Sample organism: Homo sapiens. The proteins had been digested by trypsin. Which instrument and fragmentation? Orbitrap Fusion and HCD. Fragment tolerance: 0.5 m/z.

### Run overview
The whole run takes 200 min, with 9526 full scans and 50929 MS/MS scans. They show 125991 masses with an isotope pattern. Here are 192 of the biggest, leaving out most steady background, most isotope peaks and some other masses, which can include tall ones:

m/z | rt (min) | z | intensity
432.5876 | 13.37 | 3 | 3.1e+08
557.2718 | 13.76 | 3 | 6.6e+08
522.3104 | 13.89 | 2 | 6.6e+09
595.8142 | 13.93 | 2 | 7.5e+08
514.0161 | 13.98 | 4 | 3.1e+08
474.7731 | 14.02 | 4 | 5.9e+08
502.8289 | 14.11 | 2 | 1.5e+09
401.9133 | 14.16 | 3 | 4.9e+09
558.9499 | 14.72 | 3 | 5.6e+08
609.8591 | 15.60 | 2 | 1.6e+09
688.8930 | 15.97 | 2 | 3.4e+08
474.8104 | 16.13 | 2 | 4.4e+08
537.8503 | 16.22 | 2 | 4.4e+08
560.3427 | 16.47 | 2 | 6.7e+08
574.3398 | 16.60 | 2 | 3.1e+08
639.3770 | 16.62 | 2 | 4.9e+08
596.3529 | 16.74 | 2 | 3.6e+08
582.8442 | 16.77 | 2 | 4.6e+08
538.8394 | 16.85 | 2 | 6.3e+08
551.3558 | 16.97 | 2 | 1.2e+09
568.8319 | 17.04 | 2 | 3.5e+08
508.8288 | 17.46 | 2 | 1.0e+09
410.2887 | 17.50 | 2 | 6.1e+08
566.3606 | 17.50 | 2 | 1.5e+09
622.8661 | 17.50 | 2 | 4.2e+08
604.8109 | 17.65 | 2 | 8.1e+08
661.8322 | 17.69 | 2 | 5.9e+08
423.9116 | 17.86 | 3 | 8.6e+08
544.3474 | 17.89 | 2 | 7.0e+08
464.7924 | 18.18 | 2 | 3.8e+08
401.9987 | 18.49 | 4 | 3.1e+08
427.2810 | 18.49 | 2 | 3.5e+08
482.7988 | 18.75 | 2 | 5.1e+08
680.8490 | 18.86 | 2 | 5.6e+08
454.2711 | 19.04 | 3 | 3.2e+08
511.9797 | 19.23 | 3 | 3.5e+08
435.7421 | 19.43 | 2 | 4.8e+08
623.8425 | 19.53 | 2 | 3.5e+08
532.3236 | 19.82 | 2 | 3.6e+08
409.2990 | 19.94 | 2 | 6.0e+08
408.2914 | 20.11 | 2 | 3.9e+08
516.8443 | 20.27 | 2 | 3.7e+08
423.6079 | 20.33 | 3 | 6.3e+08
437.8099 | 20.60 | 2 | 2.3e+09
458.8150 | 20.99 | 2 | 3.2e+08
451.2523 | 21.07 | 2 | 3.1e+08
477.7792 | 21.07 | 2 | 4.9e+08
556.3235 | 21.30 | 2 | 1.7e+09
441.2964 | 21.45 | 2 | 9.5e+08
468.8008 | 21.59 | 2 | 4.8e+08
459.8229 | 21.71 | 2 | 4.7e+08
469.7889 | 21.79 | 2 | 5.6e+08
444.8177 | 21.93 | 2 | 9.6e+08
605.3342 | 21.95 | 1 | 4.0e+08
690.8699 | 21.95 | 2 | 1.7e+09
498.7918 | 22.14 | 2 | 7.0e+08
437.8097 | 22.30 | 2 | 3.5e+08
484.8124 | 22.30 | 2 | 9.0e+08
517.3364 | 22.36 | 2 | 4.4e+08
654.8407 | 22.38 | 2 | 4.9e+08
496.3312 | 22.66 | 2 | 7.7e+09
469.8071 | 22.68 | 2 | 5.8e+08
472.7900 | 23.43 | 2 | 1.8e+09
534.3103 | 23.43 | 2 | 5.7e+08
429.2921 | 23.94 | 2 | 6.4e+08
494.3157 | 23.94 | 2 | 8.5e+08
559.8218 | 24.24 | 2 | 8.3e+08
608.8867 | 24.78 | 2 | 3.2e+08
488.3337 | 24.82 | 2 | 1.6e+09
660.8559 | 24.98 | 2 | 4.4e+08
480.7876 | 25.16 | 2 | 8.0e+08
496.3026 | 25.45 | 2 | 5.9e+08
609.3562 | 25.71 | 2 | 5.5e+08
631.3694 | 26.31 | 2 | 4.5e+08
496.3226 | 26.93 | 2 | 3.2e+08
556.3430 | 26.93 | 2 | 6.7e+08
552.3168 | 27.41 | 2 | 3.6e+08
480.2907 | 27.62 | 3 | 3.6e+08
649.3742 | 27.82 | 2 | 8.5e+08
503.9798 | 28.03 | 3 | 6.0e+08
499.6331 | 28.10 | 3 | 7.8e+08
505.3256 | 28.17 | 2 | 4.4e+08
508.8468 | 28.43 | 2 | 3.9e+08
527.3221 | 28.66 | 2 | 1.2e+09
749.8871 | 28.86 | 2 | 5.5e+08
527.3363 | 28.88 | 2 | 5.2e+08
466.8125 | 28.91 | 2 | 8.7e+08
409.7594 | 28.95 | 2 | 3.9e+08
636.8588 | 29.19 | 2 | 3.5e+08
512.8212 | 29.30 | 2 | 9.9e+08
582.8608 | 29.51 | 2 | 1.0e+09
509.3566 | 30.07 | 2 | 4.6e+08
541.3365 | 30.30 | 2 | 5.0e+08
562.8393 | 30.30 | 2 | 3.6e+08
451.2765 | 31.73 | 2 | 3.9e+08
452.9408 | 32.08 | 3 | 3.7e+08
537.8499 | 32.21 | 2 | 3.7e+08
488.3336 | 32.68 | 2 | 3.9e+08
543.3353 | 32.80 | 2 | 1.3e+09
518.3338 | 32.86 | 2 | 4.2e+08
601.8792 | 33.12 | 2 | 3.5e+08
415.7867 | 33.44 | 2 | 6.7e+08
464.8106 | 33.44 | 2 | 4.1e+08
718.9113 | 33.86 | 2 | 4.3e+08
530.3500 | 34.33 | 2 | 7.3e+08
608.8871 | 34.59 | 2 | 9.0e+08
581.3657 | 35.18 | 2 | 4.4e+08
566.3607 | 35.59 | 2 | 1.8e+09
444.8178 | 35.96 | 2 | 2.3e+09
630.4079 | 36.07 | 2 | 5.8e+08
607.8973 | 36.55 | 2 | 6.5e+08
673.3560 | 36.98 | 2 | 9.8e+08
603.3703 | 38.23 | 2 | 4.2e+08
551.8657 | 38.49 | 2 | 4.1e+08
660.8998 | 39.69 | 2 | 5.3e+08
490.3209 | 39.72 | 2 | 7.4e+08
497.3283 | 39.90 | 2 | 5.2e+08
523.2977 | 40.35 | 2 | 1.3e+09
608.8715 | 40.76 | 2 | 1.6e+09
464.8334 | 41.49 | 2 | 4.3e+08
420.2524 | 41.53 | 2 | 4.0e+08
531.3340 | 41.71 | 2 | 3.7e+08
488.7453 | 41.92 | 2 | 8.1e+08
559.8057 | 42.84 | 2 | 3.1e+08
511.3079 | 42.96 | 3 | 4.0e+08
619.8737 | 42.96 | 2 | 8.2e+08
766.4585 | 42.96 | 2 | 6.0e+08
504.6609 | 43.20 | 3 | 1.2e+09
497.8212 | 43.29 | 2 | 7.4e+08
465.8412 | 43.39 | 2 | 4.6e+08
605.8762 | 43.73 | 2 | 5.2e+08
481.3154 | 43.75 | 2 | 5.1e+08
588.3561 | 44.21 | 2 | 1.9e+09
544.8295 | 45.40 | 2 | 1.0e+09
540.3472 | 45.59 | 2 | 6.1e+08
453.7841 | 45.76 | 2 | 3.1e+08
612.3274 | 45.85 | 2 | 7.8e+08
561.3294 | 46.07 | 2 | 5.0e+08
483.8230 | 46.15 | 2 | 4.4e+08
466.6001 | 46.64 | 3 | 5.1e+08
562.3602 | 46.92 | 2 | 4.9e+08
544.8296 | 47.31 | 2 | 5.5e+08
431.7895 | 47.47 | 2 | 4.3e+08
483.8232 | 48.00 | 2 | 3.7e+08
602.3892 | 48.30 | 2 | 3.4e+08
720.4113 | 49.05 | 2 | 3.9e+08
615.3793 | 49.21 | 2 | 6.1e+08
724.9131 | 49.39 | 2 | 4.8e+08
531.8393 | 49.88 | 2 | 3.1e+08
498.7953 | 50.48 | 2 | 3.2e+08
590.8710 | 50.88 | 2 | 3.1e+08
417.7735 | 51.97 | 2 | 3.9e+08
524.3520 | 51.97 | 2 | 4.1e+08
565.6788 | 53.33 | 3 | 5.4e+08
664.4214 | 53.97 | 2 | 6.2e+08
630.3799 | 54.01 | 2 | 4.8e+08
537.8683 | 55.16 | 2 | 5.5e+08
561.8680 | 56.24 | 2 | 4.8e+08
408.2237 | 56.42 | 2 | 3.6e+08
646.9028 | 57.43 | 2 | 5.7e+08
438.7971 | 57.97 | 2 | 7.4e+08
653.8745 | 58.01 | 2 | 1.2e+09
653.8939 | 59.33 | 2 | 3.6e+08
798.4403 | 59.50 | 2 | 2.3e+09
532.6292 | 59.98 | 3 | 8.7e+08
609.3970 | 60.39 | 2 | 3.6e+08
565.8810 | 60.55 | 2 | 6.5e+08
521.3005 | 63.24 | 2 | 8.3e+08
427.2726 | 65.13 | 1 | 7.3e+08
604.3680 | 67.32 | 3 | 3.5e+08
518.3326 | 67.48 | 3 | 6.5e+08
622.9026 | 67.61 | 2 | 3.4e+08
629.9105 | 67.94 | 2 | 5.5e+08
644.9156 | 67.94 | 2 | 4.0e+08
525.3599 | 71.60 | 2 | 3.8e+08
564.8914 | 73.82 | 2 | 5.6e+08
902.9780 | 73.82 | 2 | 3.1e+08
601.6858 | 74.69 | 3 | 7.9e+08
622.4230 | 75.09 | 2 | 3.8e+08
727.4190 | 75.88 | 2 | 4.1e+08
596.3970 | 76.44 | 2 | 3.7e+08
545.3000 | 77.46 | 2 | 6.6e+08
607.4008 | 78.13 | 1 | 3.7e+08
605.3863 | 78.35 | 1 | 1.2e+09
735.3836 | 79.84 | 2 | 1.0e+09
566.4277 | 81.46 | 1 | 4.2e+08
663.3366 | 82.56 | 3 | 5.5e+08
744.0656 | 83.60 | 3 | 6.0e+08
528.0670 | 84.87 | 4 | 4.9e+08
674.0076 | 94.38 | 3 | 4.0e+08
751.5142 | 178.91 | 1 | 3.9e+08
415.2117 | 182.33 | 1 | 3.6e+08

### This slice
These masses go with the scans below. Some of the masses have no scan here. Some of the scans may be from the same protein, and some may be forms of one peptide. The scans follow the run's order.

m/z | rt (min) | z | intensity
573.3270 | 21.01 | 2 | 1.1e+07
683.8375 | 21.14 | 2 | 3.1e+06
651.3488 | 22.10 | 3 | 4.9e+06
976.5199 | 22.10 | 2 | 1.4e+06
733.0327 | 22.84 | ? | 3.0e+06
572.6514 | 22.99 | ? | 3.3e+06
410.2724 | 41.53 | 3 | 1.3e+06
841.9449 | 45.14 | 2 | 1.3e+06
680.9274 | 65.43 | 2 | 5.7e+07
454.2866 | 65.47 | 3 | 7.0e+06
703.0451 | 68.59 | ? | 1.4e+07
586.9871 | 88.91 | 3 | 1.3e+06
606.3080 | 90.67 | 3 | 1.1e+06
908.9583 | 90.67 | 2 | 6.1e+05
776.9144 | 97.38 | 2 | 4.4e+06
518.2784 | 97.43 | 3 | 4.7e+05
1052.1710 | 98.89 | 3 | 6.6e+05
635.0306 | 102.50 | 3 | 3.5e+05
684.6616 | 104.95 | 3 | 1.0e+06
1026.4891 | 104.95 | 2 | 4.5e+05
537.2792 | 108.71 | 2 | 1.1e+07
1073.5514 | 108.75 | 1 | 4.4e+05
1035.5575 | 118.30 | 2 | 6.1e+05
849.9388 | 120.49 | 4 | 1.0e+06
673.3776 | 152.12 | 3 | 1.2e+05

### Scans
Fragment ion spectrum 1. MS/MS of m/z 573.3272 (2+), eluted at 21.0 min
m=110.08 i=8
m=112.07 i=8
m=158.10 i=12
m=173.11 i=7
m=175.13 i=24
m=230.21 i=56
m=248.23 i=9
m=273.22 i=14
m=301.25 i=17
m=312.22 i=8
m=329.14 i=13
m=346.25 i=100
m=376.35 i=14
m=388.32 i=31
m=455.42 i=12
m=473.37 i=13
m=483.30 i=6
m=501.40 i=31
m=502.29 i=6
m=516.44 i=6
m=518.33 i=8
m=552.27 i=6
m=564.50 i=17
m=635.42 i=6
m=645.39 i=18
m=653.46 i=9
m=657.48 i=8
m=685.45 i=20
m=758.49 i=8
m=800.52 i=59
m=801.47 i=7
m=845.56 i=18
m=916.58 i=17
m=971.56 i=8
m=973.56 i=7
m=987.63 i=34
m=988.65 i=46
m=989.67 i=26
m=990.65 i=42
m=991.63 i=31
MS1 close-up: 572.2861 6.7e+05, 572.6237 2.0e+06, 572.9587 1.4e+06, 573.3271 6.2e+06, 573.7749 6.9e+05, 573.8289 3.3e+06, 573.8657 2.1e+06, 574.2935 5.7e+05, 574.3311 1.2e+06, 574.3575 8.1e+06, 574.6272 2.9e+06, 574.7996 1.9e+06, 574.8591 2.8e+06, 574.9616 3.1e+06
Fragment matches: y1 175.13, y3 346.25, y6 645.39, y7 758.49, y8 845.56, b1 301.25, b2 388.32, b3 501.40, b5 685.45, b6 800.52, b8 971.56, y1-NH3 158.10, y3-NH3 329.14, b3-H2O 483.30, a1 273.22, a3 473.37, a5 657.48, prec-H2O 2+ 564.50, b3 isotope 502.29, b6 isotope 801.47
Top candidate: [+229.1629]-ASIAIDNGR
ID confidence: 99%

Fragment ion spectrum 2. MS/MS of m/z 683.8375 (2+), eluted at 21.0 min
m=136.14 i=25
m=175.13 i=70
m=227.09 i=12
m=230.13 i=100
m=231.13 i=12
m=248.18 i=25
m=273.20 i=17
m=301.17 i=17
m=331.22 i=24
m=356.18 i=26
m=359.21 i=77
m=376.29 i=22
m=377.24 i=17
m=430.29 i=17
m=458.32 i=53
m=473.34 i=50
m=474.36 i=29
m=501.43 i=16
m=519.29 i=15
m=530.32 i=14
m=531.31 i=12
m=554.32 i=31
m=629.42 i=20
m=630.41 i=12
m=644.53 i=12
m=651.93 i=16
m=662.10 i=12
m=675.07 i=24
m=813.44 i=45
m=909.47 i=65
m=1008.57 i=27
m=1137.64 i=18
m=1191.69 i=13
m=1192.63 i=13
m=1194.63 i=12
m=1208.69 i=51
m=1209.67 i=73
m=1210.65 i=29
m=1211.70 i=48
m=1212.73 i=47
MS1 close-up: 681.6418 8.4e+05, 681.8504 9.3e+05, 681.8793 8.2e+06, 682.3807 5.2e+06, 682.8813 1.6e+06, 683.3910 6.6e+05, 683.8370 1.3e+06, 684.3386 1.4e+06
Fragment matches: y1 175.13, y4 554.32, y7 909.47, y8 1008.57, b1 359.21, b2 458.32, b5 813.44, b8 1192.63, a1 331.22, a2 430.29, prec-H2O 2+ 675.07, Imm-Y 136.14
Top candidate: [+229.1629]-EVPEEYSER
ID confidence: 95%

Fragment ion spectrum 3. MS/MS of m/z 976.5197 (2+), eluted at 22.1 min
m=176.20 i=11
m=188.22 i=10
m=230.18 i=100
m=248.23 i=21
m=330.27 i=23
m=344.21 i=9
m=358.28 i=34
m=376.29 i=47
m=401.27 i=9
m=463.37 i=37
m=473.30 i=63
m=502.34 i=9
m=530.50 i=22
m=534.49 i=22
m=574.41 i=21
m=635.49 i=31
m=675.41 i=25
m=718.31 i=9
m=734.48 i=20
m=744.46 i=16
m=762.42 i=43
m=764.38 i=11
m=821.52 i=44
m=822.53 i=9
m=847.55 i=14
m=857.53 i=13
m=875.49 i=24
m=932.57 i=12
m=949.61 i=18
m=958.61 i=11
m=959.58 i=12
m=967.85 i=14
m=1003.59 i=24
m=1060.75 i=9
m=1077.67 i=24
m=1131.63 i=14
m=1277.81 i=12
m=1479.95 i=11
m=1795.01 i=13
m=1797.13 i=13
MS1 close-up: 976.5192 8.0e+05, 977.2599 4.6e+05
Fragment matches: y1 376.29, y2 463.37, y3 534.49, y4 635.49, y5 764.38, y6 821.52, y7 949.61, y8 1077.67, y10 1277.81, y12 1479.95, b1 358.28, b2 473.30, b3 574.41, b4 675.41, b5 762.42, b6 875.49, b7 1003.59, b8 1131.63, y7-NH3 932.57, y8-H2O 2+ 530.50, b5-H2O 744.46, b6-H2O 857.53, a1 330.27, a5 734.48, a6 847.55, prec-H2O 2+ 967.85, y6 isotope 822.53
Top candidate: [+229.1629]-QDTTSIQQGETASK[+229.1629]
ID confidence: 99%

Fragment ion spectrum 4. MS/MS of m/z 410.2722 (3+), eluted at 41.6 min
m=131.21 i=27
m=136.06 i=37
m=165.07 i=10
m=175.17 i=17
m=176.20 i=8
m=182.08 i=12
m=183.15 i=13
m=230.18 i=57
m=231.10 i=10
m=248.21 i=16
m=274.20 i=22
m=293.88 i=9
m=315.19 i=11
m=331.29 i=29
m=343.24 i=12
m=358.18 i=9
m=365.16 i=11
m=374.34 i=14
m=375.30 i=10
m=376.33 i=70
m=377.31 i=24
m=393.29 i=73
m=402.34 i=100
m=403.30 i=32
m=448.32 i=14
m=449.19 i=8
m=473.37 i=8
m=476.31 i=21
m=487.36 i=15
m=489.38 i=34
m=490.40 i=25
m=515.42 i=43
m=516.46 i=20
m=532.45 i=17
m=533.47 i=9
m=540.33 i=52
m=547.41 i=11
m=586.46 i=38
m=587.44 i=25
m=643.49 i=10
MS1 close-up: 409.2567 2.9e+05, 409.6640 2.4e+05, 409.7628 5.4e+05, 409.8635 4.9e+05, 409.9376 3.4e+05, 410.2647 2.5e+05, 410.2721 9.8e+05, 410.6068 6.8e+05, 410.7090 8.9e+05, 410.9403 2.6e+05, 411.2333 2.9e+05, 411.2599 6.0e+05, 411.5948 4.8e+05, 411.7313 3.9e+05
Fragment matches: y1 376.33, y2 489.38, y3 586.46, y3 2+ 293.88, b1 331.29, b2 402.34, b3 515.42, b4 643.49, a2 374.34, a3 487.36, y1 isotope 377.31, b2 isotope 403.30
Top candidate: [+229.1629]-TALQPLK[+229.1629]
ID confidence: 98%

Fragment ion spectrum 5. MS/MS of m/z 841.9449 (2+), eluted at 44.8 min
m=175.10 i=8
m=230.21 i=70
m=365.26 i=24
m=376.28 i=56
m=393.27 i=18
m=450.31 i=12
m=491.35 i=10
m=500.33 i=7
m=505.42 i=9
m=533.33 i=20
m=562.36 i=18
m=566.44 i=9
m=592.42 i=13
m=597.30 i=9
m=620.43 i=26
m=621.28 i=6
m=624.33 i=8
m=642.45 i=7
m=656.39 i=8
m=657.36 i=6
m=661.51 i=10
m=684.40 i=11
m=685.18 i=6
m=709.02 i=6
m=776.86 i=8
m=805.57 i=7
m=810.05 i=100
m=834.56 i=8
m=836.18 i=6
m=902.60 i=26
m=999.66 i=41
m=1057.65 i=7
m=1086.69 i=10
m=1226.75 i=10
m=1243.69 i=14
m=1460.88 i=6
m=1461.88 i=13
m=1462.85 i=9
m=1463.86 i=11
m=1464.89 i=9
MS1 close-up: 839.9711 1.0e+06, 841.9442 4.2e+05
Fragment matches: y1 376.28, y2 491.35, y3 562.36, y4 661.51, y6 805.57, y7 902.60, y8 999.66, y8 2+ 500.33, y9 1086.69, b1 393.27, b2 450.31, b3 597.30, b4 684.40, a1 365.26, a4 656.39
Top candidate: [+229.1629]-YGM[+15.9949]SPPGSVADK[+229.1629]
ID confidence: 99%

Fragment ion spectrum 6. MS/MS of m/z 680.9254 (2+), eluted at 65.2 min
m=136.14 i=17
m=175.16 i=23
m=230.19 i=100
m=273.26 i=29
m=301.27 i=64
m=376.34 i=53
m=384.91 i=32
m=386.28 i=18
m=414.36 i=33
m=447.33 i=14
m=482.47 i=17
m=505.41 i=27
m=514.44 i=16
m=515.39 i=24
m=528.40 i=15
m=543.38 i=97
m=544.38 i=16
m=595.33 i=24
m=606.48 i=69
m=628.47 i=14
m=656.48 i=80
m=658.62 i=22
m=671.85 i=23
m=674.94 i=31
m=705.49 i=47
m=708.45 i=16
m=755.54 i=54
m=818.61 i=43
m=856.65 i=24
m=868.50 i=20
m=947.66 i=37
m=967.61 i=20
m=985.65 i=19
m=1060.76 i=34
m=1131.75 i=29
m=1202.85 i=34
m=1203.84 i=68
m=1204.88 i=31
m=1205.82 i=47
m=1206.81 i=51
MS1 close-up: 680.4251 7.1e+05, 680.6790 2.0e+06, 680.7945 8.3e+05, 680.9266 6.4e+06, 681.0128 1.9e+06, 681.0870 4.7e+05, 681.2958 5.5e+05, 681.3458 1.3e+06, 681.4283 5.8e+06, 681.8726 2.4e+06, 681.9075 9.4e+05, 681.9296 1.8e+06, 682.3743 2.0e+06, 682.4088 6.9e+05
Fragment matches: y1 376.34, y2 505.41, y3 606.48, y4 705.49, y5 818.61, y6 947.66, y7 1060.76, b1 301.27, b2 414.36, b3 543.38, b4 656.48, b5 755.54, b6 856.65, b7 985.65, b7-H2O 967.61, a1 273.26, a2 386.28, a3 515.39, a4 628.47, prec-H2O 2+ 671.85, b3 isotope 544.38
Top candidate: [+229.1629]-ALELVTEK[+229.1629]
ID confidence: 99%

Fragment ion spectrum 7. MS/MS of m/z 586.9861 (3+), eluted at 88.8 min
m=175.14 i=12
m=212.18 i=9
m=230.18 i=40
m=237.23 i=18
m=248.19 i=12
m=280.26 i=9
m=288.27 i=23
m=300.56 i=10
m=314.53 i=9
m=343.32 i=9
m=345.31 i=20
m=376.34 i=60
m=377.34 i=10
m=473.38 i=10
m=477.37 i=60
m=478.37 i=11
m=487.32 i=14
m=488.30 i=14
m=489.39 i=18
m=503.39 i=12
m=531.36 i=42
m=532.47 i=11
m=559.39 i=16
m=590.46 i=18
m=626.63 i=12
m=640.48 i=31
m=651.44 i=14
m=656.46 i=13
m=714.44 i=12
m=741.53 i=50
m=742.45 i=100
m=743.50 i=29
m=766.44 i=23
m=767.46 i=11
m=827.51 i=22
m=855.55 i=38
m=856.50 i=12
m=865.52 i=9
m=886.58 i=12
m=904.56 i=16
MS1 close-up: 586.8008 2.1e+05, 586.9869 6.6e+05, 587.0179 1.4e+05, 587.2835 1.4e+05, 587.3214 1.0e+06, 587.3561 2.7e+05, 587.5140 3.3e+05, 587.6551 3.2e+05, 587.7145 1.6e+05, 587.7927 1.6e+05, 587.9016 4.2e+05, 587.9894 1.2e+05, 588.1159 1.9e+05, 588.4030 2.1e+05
Fragment matches: y1 376.34, y2 477.37, y3 640.48, y4 741.53, y5 904.56, b1 345.31, b2 531.36, b4 742.45, b5 855.55, y5-H2O 886.58, a2 503.39, a4 714.44, y1 isotope 377.34, y2 isotope 478.37, b2 isotope 532.47, b4 isotope 743.50, b5 isotope 856.50
Top candidate: [+229.1629]-DWPNIYTYTK[+229.1629]
ID confidence: 99%

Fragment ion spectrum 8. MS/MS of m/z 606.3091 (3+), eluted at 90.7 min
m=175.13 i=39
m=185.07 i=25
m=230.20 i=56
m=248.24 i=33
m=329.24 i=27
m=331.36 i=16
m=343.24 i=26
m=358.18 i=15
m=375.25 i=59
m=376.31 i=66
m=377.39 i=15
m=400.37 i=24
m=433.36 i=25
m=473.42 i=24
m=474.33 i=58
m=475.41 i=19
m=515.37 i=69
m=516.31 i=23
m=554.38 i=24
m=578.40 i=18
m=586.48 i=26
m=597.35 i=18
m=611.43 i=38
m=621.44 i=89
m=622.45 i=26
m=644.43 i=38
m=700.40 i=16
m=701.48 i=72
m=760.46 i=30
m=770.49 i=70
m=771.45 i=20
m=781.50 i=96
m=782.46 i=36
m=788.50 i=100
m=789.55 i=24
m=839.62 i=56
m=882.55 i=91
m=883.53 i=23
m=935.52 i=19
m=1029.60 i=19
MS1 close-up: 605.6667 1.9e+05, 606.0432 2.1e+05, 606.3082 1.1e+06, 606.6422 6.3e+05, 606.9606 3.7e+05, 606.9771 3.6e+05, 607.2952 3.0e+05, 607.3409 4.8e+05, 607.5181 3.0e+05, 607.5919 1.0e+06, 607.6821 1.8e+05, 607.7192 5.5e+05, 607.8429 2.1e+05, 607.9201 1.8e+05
Fragment matches: y1 175.13, y3 375.25, y4 474.33, y5 621.44, y6 781.50, y7 882.55, y8 1029.60, b1 329.24, b2 400.37, b4 644.43, b5 701.48, b6 788.50, b7 935.52, y3-NH3 358.18, y10-H2O 2+ 578.40, y12-H2O 2+ 700.40, b6-H2O 770.49, b3 or y8 2+ 515.37, y4 isotope 475.41, y5 isotope 622.45, b6-H2O isotope 771.45, y6 isotope 782.46, b6 isotope 789.55, y7 isotope 883.53
Top candidate: [+229.1629]-VADEGSFTC[+57.0215]FVSIR
ID confidence: 99%

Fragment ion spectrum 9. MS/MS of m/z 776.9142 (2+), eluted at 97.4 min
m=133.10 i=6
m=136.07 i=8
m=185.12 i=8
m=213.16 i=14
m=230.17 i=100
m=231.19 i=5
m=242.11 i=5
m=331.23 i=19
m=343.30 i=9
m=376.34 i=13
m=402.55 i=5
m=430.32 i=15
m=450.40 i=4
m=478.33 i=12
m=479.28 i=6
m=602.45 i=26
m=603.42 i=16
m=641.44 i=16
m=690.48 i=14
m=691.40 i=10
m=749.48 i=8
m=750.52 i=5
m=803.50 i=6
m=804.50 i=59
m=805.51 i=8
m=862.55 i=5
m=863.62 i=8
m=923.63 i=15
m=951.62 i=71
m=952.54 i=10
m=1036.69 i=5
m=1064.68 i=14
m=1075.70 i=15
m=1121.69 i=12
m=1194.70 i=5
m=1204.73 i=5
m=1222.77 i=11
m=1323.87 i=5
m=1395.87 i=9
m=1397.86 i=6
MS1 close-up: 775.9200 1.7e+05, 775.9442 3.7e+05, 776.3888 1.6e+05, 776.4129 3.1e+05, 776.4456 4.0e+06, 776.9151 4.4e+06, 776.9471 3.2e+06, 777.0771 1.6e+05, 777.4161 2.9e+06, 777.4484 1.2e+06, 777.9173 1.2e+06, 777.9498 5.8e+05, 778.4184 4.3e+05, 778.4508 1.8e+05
Fragment matches: y1 133.10, y2 230.17, y3 331.23, y6 602.45, y7 749.48, b1 343.30, b2 430.32, b5 641.44, b6 804.50, b7 951.62, b8 1064.68, b9 1121.69, b10 1222.77, b11 1323.87, y2-NH3 213.16, b10-H2O 1204.73, a2 402.55, a7 923.63, a8 1036.69, a10 1194.70, Imm-Y 136.07, b6 isotope 805.51
Top candidate: [+229.1629]-LSPGGYFIGTTPN
ID confidence: 99%

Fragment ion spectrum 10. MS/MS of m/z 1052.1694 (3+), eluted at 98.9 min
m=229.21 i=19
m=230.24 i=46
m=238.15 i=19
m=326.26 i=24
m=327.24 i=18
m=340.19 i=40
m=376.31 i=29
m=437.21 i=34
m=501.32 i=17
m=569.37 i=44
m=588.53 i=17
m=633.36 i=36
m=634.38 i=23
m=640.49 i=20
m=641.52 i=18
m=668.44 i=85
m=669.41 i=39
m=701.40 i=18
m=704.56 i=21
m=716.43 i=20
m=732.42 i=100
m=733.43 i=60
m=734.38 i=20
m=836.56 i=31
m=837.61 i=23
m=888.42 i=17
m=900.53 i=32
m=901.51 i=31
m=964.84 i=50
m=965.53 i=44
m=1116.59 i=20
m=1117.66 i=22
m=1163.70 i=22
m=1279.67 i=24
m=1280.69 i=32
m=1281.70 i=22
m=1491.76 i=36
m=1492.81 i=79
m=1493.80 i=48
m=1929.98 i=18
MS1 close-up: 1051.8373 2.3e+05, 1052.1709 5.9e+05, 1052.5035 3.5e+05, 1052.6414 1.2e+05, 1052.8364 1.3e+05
Fragment matches: y3 501.32, y5 701.40, y9 1116.59, y10 1279.67, y10 2+ 640.49, y12 1491.76, y17 2+ 964.84, b4 633.36, b5 732.42, b7 900.53, b5 isotope 733.43
Top candidate: [+229.1629]-M[+15.9949]GQAVPAPTGAPPGGQPDYSAAWAEYYR picked at isotope +1
ID confidence: 90%

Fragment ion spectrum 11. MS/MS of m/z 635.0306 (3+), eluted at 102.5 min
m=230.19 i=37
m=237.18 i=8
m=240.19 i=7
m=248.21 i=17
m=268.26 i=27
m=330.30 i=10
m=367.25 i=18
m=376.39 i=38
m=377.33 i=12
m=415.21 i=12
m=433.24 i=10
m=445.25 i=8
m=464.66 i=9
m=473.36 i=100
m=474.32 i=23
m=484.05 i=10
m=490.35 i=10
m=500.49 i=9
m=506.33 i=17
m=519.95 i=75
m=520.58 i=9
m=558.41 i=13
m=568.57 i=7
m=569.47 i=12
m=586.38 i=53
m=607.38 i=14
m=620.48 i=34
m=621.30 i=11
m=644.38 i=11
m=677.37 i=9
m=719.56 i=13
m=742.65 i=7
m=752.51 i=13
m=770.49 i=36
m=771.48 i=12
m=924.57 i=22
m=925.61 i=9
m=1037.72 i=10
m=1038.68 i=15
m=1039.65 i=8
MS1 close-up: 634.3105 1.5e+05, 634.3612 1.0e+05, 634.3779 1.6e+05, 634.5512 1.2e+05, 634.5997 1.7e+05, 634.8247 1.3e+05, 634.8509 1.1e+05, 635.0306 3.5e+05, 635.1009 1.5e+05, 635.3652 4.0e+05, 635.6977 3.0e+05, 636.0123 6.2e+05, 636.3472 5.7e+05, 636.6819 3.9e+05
Fragment matches: y1 376.39, y3 620.48, y4 719.56, y6 2+ 490.35, b3 586.38, b5 770.49, b7 924.57, b8 1037.72, b3-H2O 568.57, b3-NH3 569.47, b5-H2O 752.51, a2 445.25, a3 558.41, a5 742.65, y2 2+ or b2 2+ 237.18, y2 or b2 473.36, y1 isotope 377.33, y3 isotope 621.30, b5 isotope 771.48, b7 isotope 925.61
Top candidate: [+229.1629]-DQIPSPGLM[+15.9949]VFPK[+229.1629]
ID confidence: 99%

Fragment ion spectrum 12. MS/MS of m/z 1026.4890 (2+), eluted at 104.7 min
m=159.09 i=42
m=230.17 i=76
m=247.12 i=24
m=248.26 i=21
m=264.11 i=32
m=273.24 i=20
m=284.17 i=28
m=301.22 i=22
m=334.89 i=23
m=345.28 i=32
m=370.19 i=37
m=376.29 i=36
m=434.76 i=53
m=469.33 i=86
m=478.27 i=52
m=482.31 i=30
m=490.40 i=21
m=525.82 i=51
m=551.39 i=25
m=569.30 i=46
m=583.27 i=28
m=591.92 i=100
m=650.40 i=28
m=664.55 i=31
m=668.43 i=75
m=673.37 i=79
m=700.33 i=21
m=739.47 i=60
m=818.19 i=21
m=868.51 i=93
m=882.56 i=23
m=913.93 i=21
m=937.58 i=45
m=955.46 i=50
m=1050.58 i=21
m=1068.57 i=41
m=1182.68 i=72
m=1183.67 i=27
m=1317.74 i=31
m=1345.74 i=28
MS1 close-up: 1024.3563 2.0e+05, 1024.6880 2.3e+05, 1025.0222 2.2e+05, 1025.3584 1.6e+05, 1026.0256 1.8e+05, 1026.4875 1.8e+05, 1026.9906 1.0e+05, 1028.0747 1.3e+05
Fragment matches: y2 264.11, b1 345.28, b2 482.31, b3 569.30, b4 668.43, b5 739.47, b6 868.51, b7 955.46, b8 1068.57, b9 1182.68, b9 2+ 591.92, b10 1345.74, b10 2+ 673.37, y2-NH3 247.12, b3-H2O 551.39, b4-H2O 650.40, b7-H2O 937.58, b8-H2O 1050.58, Imm-W 159.09, b9 isotope 1183.67
Top candidate: [+229.1629]-DHSVAESLNYVASWNM
ID confidence: 99%

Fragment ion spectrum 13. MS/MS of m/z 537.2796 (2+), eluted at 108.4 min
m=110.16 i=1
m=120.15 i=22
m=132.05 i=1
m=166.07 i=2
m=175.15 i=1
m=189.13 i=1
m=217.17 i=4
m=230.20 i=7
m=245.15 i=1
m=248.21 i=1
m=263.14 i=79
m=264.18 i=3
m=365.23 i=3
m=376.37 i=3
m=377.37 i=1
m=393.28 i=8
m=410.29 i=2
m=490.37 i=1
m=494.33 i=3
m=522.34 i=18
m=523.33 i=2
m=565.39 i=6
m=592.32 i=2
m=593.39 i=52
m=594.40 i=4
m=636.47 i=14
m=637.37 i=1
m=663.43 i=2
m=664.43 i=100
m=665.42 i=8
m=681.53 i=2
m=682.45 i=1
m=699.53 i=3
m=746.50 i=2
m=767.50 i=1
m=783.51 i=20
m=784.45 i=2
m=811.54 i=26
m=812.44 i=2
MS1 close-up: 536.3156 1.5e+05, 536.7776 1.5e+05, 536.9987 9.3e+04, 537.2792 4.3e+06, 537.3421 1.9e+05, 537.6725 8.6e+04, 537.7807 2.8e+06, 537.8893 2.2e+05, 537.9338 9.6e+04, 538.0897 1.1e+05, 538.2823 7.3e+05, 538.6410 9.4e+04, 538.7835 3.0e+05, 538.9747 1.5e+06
Fragment matches: y2 263.14, y5 636.47, b4 664.43, b5 811.54, a5 783.51, y5 isotope 637.37, b4 isotope 665.42, b5 isotope 812.44
Top candidate: [+229.1629]-HALIM[+15.9949]DE
ID confidence: 85%
Other contenders: other (15%)

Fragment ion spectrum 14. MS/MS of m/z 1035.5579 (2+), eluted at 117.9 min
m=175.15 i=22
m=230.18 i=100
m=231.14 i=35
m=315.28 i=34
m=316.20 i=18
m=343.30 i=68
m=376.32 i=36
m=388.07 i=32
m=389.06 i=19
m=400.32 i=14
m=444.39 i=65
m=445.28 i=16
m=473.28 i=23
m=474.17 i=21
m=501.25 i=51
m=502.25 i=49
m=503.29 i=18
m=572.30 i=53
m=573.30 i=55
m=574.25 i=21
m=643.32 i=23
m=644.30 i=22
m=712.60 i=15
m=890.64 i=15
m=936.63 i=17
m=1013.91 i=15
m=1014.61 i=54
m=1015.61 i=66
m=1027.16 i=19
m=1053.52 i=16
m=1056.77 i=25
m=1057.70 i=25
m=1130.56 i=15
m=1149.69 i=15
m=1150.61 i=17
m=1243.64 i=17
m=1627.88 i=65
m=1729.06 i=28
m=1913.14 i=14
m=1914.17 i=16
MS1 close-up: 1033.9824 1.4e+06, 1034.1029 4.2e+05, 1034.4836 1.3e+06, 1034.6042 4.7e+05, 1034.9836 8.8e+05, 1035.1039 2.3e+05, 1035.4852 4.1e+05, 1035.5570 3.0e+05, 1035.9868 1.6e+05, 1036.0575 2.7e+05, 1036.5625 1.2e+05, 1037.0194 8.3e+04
Fragment matches: y1 175.15, y9 1014.61, b1 343.30, b2 444.39, b8 1056.77, a1 315.28, b2 isotope 445.28
Top candidate: [+229.1629]-LTPTSVLDYFGTGSVQR
ID confidence: 90%

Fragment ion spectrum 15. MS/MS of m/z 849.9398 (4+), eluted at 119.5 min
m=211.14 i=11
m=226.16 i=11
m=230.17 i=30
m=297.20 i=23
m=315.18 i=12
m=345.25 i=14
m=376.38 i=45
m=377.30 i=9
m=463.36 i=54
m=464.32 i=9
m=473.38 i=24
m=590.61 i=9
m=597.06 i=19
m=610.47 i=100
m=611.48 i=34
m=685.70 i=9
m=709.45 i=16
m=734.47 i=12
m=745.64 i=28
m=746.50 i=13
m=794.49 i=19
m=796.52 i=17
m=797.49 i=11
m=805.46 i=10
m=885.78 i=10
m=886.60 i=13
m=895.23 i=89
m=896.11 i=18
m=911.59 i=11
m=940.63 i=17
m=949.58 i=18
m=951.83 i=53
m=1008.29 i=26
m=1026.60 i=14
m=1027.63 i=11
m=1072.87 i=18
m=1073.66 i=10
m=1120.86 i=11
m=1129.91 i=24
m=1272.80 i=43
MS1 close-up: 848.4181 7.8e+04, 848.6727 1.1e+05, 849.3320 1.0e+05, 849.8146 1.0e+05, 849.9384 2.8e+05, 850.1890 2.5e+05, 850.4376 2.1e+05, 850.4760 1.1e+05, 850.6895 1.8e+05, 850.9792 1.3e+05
Fragment matches: y1 376.38, y2 463.36, y3 610.47, y4 709.45, y5 796.52, y6 911.59, y7 1026.60, b1 345.25, b11 2+ 745.64, b14 2+ 895.23, b14 3+ 597.06, b15 2+ 951.83, b16 2+ 1008.29, b17 2+ 1072.87, b18 2+ 1129.91, b18-H2O 2+ 1120.86, y1 isotope 377.30, y3 isotope 611.48, y7 isotope 1027.63
Top candidate: [+229.1629]-DHSVEPLRDPNPSDLLENLDDSVFSK[+229.1629]
ID confidence: 99%

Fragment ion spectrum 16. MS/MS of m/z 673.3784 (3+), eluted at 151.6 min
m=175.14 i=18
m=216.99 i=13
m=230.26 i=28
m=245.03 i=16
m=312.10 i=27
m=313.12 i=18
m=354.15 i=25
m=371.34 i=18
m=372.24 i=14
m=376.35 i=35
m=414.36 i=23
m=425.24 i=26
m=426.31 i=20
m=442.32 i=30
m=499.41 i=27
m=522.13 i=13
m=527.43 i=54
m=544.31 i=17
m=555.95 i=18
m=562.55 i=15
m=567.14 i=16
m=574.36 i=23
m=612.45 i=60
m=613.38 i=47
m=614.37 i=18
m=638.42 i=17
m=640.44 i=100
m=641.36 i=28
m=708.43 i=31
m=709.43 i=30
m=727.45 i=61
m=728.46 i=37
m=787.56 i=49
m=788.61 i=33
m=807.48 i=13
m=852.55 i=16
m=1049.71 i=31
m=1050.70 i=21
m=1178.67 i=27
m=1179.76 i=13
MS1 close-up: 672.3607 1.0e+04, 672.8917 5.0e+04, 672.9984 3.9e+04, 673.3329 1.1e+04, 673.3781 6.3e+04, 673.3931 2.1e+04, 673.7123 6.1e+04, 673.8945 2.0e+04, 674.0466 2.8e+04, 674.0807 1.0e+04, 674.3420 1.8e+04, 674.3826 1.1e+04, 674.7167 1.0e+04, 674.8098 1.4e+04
Fragment matches: y1 175.14, y3 371.34, y4 442.32, y6 612.45, y7 727.45, b2 414.36, b3 527.43, b4 640.44, b5 787.56, b7 1049.71, b8 1178.67, y4-NH3 425.24, a3 499.41, b4 isotope 641.36, y7 isotope 728.46, b7 isotope 1050.70, b8 isotope 1179.76
Top candidate: [+229.1629]-PSIIFFDEIDGLAPVR
ID confidence: 99%

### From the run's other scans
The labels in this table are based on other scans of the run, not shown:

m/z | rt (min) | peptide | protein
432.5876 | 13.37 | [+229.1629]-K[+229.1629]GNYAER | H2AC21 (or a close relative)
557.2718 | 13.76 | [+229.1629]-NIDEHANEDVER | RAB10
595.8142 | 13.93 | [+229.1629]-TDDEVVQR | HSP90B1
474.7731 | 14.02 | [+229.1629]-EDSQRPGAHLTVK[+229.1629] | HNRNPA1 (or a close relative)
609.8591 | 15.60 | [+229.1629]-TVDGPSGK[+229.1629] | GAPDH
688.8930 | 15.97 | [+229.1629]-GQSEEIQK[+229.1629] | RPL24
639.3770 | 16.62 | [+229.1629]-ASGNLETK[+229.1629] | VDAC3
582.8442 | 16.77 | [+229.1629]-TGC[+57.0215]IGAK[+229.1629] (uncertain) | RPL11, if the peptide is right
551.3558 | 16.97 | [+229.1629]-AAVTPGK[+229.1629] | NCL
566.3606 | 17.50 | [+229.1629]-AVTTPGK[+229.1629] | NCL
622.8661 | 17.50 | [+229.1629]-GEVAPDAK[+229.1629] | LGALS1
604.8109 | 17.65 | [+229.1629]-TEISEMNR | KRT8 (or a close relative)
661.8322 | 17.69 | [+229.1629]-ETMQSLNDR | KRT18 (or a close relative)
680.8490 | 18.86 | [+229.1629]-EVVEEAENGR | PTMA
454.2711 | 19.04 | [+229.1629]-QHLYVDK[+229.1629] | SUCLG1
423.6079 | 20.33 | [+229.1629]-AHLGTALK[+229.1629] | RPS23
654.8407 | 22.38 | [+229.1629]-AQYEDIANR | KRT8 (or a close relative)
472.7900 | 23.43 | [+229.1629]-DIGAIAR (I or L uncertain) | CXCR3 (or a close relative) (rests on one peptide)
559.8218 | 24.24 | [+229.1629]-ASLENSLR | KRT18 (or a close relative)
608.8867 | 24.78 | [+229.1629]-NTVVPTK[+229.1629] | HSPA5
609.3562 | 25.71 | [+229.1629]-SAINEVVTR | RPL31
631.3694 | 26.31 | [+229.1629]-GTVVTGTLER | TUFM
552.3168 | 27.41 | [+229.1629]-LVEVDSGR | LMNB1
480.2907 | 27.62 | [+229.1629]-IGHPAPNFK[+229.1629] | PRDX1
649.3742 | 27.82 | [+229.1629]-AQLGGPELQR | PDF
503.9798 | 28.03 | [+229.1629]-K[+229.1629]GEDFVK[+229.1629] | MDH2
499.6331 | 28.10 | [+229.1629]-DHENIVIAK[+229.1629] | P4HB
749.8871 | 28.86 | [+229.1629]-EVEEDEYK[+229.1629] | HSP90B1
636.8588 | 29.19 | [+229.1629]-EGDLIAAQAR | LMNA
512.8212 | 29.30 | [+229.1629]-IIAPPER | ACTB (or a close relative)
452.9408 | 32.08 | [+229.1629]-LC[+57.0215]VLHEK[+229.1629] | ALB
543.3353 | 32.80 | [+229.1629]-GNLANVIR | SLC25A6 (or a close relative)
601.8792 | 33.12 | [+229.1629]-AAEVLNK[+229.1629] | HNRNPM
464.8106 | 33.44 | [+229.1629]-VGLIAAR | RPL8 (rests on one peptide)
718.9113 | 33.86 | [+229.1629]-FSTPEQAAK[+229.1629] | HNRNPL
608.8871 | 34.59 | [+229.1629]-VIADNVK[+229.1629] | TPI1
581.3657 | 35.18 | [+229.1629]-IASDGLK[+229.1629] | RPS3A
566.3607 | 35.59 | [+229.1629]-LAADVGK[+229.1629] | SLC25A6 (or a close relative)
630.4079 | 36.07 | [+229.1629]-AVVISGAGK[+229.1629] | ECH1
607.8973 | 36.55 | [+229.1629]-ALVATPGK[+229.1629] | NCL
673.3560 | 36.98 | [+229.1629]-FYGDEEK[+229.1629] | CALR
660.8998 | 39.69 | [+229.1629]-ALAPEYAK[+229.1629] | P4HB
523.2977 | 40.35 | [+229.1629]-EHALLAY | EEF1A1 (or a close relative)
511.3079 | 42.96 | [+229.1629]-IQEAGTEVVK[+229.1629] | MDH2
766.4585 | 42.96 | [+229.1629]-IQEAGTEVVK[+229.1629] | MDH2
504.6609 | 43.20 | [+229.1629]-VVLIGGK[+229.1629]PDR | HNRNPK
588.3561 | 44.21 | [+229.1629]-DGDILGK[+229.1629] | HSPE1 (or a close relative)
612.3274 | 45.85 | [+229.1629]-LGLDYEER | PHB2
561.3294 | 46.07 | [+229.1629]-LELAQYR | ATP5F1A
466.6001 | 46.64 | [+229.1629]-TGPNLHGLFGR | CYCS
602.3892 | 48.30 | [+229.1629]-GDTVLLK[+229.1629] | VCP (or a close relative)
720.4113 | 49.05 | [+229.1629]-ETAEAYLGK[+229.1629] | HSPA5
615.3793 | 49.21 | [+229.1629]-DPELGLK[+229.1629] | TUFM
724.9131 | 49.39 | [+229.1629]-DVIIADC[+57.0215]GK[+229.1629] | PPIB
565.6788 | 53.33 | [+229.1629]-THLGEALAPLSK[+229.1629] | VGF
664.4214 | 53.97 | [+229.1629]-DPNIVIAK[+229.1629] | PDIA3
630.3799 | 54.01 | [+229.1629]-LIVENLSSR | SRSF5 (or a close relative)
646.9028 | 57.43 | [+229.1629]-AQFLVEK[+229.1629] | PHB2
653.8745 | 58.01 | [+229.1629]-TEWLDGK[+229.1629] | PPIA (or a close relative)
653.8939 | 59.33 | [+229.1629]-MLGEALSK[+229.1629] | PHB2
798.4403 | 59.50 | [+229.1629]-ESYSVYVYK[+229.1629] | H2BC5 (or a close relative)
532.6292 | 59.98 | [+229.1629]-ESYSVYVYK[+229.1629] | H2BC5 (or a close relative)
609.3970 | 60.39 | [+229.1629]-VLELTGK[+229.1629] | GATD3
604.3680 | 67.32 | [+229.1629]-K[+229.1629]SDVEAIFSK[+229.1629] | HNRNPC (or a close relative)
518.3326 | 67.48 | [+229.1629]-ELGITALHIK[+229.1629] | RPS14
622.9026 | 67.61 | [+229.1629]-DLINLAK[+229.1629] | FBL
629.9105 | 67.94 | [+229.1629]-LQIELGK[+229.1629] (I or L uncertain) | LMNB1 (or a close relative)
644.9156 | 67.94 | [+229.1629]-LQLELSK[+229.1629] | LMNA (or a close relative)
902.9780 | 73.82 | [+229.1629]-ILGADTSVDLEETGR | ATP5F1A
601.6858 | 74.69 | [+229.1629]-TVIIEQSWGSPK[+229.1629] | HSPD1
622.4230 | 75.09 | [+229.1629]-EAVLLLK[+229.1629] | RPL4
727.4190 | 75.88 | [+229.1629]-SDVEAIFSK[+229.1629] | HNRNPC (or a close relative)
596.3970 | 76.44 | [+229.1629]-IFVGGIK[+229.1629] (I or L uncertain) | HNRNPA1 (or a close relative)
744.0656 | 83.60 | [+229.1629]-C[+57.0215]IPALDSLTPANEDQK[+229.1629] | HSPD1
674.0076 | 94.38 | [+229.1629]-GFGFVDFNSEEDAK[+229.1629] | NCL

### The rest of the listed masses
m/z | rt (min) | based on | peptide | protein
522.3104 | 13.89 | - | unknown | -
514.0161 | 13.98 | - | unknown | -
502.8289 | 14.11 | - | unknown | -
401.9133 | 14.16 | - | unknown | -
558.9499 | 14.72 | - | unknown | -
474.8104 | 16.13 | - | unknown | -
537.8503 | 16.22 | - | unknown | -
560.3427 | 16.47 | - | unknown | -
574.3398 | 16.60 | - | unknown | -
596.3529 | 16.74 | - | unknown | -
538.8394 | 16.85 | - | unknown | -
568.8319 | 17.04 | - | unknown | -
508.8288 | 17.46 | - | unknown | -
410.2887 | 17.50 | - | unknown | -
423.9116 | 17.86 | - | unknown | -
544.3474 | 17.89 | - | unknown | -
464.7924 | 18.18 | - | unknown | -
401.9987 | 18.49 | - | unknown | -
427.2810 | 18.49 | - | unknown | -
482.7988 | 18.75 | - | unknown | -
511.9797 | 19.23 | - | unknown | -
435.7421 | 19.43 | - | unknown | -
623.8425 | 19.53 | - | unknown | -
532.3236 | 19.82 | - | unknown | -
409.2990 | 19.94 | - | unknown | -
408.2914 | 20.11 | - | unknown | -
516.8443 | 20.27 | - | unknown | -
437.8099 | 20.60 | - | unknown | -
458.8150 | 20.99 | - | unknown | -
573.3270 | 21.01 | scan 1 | [+229.1629]-ASIAIDNGR | ZCRB1
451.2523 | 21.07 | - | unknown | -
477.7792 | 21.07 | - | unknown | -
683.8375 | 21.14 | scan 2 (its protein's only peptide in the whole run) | [+229.1629]-EVPEEYSER | GRK6 (rests on one peptide)
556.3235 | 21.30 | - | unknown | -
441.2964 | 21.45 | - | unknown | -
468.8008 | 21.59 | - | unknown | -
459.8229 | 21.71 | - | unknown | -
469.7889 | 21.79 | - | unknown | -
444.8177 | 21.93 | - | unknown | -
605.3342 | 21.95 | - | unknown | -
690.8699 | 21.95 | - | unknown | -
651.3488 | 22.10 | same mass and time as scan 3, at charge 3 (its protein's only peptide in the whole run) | [+229.1629]-QDTTSIQQGETASK[+229.1629] | SLC35A1 (rests on one peptide)
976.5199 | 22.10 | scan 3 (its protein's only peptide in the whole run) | [+229.1629]-QDTTSIQQGETASK[+229.1629] | SLC35A1 (rests on one peptide)
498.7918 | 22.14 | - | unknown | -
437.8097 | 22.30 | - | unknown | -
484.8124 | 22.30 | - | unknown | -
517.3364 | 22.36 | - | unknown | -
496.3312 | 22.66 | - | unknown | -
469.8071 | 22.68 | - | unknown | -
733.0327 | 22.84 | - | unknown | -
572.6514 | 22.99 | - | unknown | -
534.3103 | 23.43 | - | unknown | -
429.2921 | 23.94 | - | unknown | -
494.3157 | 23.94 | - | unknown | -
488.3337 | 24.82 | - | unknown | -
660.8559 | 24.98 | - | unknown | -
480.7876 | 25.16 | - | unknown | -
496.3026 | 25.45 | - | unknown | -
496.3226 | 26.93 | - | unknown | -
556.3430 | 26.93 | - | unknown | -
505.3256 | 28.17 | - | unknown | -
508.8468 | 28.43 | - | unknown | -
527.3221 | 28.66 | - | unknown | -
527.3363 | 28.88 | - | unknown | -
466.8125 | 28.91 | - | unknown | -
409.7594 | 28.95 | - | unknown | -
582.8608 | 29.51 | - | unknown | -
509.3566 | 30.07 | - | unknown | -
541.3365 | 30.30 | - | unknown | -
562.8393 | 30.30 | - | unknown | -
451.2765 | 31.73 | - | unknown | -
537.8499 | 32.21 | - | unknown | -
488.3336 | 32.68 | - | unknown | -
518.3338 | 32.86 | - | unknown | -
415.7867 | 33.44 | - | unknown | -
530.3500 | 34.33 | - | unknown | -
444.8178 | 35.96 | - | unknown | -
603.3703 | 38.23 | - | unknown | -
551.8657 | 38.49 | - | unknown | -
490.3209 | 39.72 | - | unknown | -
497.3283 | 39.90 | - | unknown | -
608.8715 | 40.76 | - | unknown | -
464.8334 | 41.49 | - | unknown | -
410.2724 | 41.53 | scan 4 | [+229.1629]-TALQPLK[+229.1629] | CD276
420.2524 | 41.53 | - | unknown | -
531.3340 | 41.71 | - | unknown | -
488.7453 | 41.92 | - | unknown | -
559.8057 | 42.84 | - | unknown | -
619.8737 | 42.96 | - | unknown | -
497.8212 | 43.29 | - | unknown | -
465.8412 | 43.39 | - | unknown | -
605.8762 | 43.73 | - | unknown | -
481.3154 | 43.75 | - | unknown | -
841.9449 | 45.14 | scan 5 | [+229.1629]-YGM[+15.9949]SPPGSVADK[+229.1629] | MRPL24
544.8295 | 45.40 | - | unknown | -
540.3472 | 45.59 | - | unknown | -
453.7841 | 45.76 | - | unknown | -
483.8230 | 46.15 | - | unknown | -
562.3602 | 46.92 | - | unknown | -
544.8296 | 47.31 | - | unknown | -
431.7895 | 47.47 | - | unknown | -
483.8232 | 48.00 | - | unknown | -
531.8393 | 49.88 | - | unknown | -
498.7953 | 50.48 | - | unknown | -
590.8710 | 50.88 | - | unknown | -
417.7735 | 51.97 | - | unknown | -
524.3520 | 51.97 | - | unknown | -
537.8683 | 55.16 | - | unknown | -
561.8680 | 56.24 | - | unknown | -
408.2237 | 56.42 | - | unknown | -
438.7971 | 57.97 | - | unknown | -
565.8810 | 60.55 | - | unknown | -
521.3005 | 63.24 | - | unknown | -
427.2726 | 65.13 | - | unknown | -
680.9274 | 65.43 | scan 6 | [+229.1629]-ALELVTEK[+229.1629] | MMAB
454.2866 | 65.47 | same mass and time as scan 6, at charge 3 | [+229.1629]-ALELVTEK[+229.1629] | MMAB
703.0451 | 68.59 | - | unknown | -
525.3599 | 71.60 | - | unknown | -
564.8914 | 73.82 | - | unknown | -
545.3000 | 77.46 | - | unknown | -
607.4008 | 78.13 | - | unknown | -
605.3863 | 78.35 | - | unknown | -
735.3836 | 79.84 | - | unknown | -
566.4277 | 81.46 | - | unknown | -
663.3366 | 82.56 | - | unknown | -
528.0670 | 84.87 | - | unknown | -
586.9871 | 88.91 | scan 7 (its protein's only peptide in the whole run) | [+229.1629]-DWPNIYTYTK[+229.1629] | FAR2 (rests on one peptide)
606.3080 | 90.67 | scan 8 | [+229.1629]-VADEGSFTC[+57.0215]FVSIR | CD276
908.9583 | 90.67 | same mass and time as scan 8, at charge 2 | [+229.1629]-VADEGSFTC[+57.0215]FVSIR | CD276
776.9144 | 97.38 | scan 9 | [+229.1629]-LSPGGYFIGTTPN | RNMT
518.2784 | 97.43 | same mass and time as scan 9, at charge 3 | [+229.1629]-LSPGGYFIGTTPN | RNMT
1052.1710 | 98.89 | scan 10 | [+229.1629]-M[+15.9949]GQAVPAPTGAPPGGQPDYSAAWAEYYR picked at isotope +1 | FUBP1
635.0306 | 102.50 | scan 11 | [+229.1629]-DQIPSPGLM[+15.9949]VFPK[+229.1629] | ATP1B3
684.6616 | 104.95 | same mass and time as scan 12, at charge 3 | [+229.1629]-DHSVAESLNYVASWNM | ECH1
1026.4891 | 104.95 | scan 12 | [+229.1629]-DHSVAESLNYVASWNM | ECH1
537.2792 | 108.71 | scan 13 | [+229.1629]-HALIM[+15.9949]DE | RFC1
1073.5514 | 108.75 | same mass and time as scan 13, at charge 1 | [+229.1629]-HALIM[+15.9949]DE | RFC1
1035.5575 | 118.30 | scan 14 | [+229.1629]-LTPTSVLDYFGTGSVQR | RFC1
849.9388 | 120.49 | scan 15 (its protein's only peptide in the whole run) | [+229.1629]-DHSVEPLRDPNPSDLLENLDDSVFSK[+229.1629] | MSL1 (rests on one peptide)
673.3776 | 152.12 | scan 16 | [+229.1629]-PSIIFFDEIDGLAPVR | ATAD2 (or a close relative)
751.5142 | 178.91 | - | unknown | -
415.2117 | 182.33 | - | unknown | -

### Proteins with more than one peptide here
- Scans 4 and 8: 2 peptides of CD276 antigen (CD276, Q5ZPR3). These scans cover residues 114-127 and 515-521 of its 534 residues.
- Scans 13 and 14: 2 peptides of Replication factor C subunit 1 (RFC1, P35251). These scans cover residues 160-176 and 715-721 of its 1148 residues.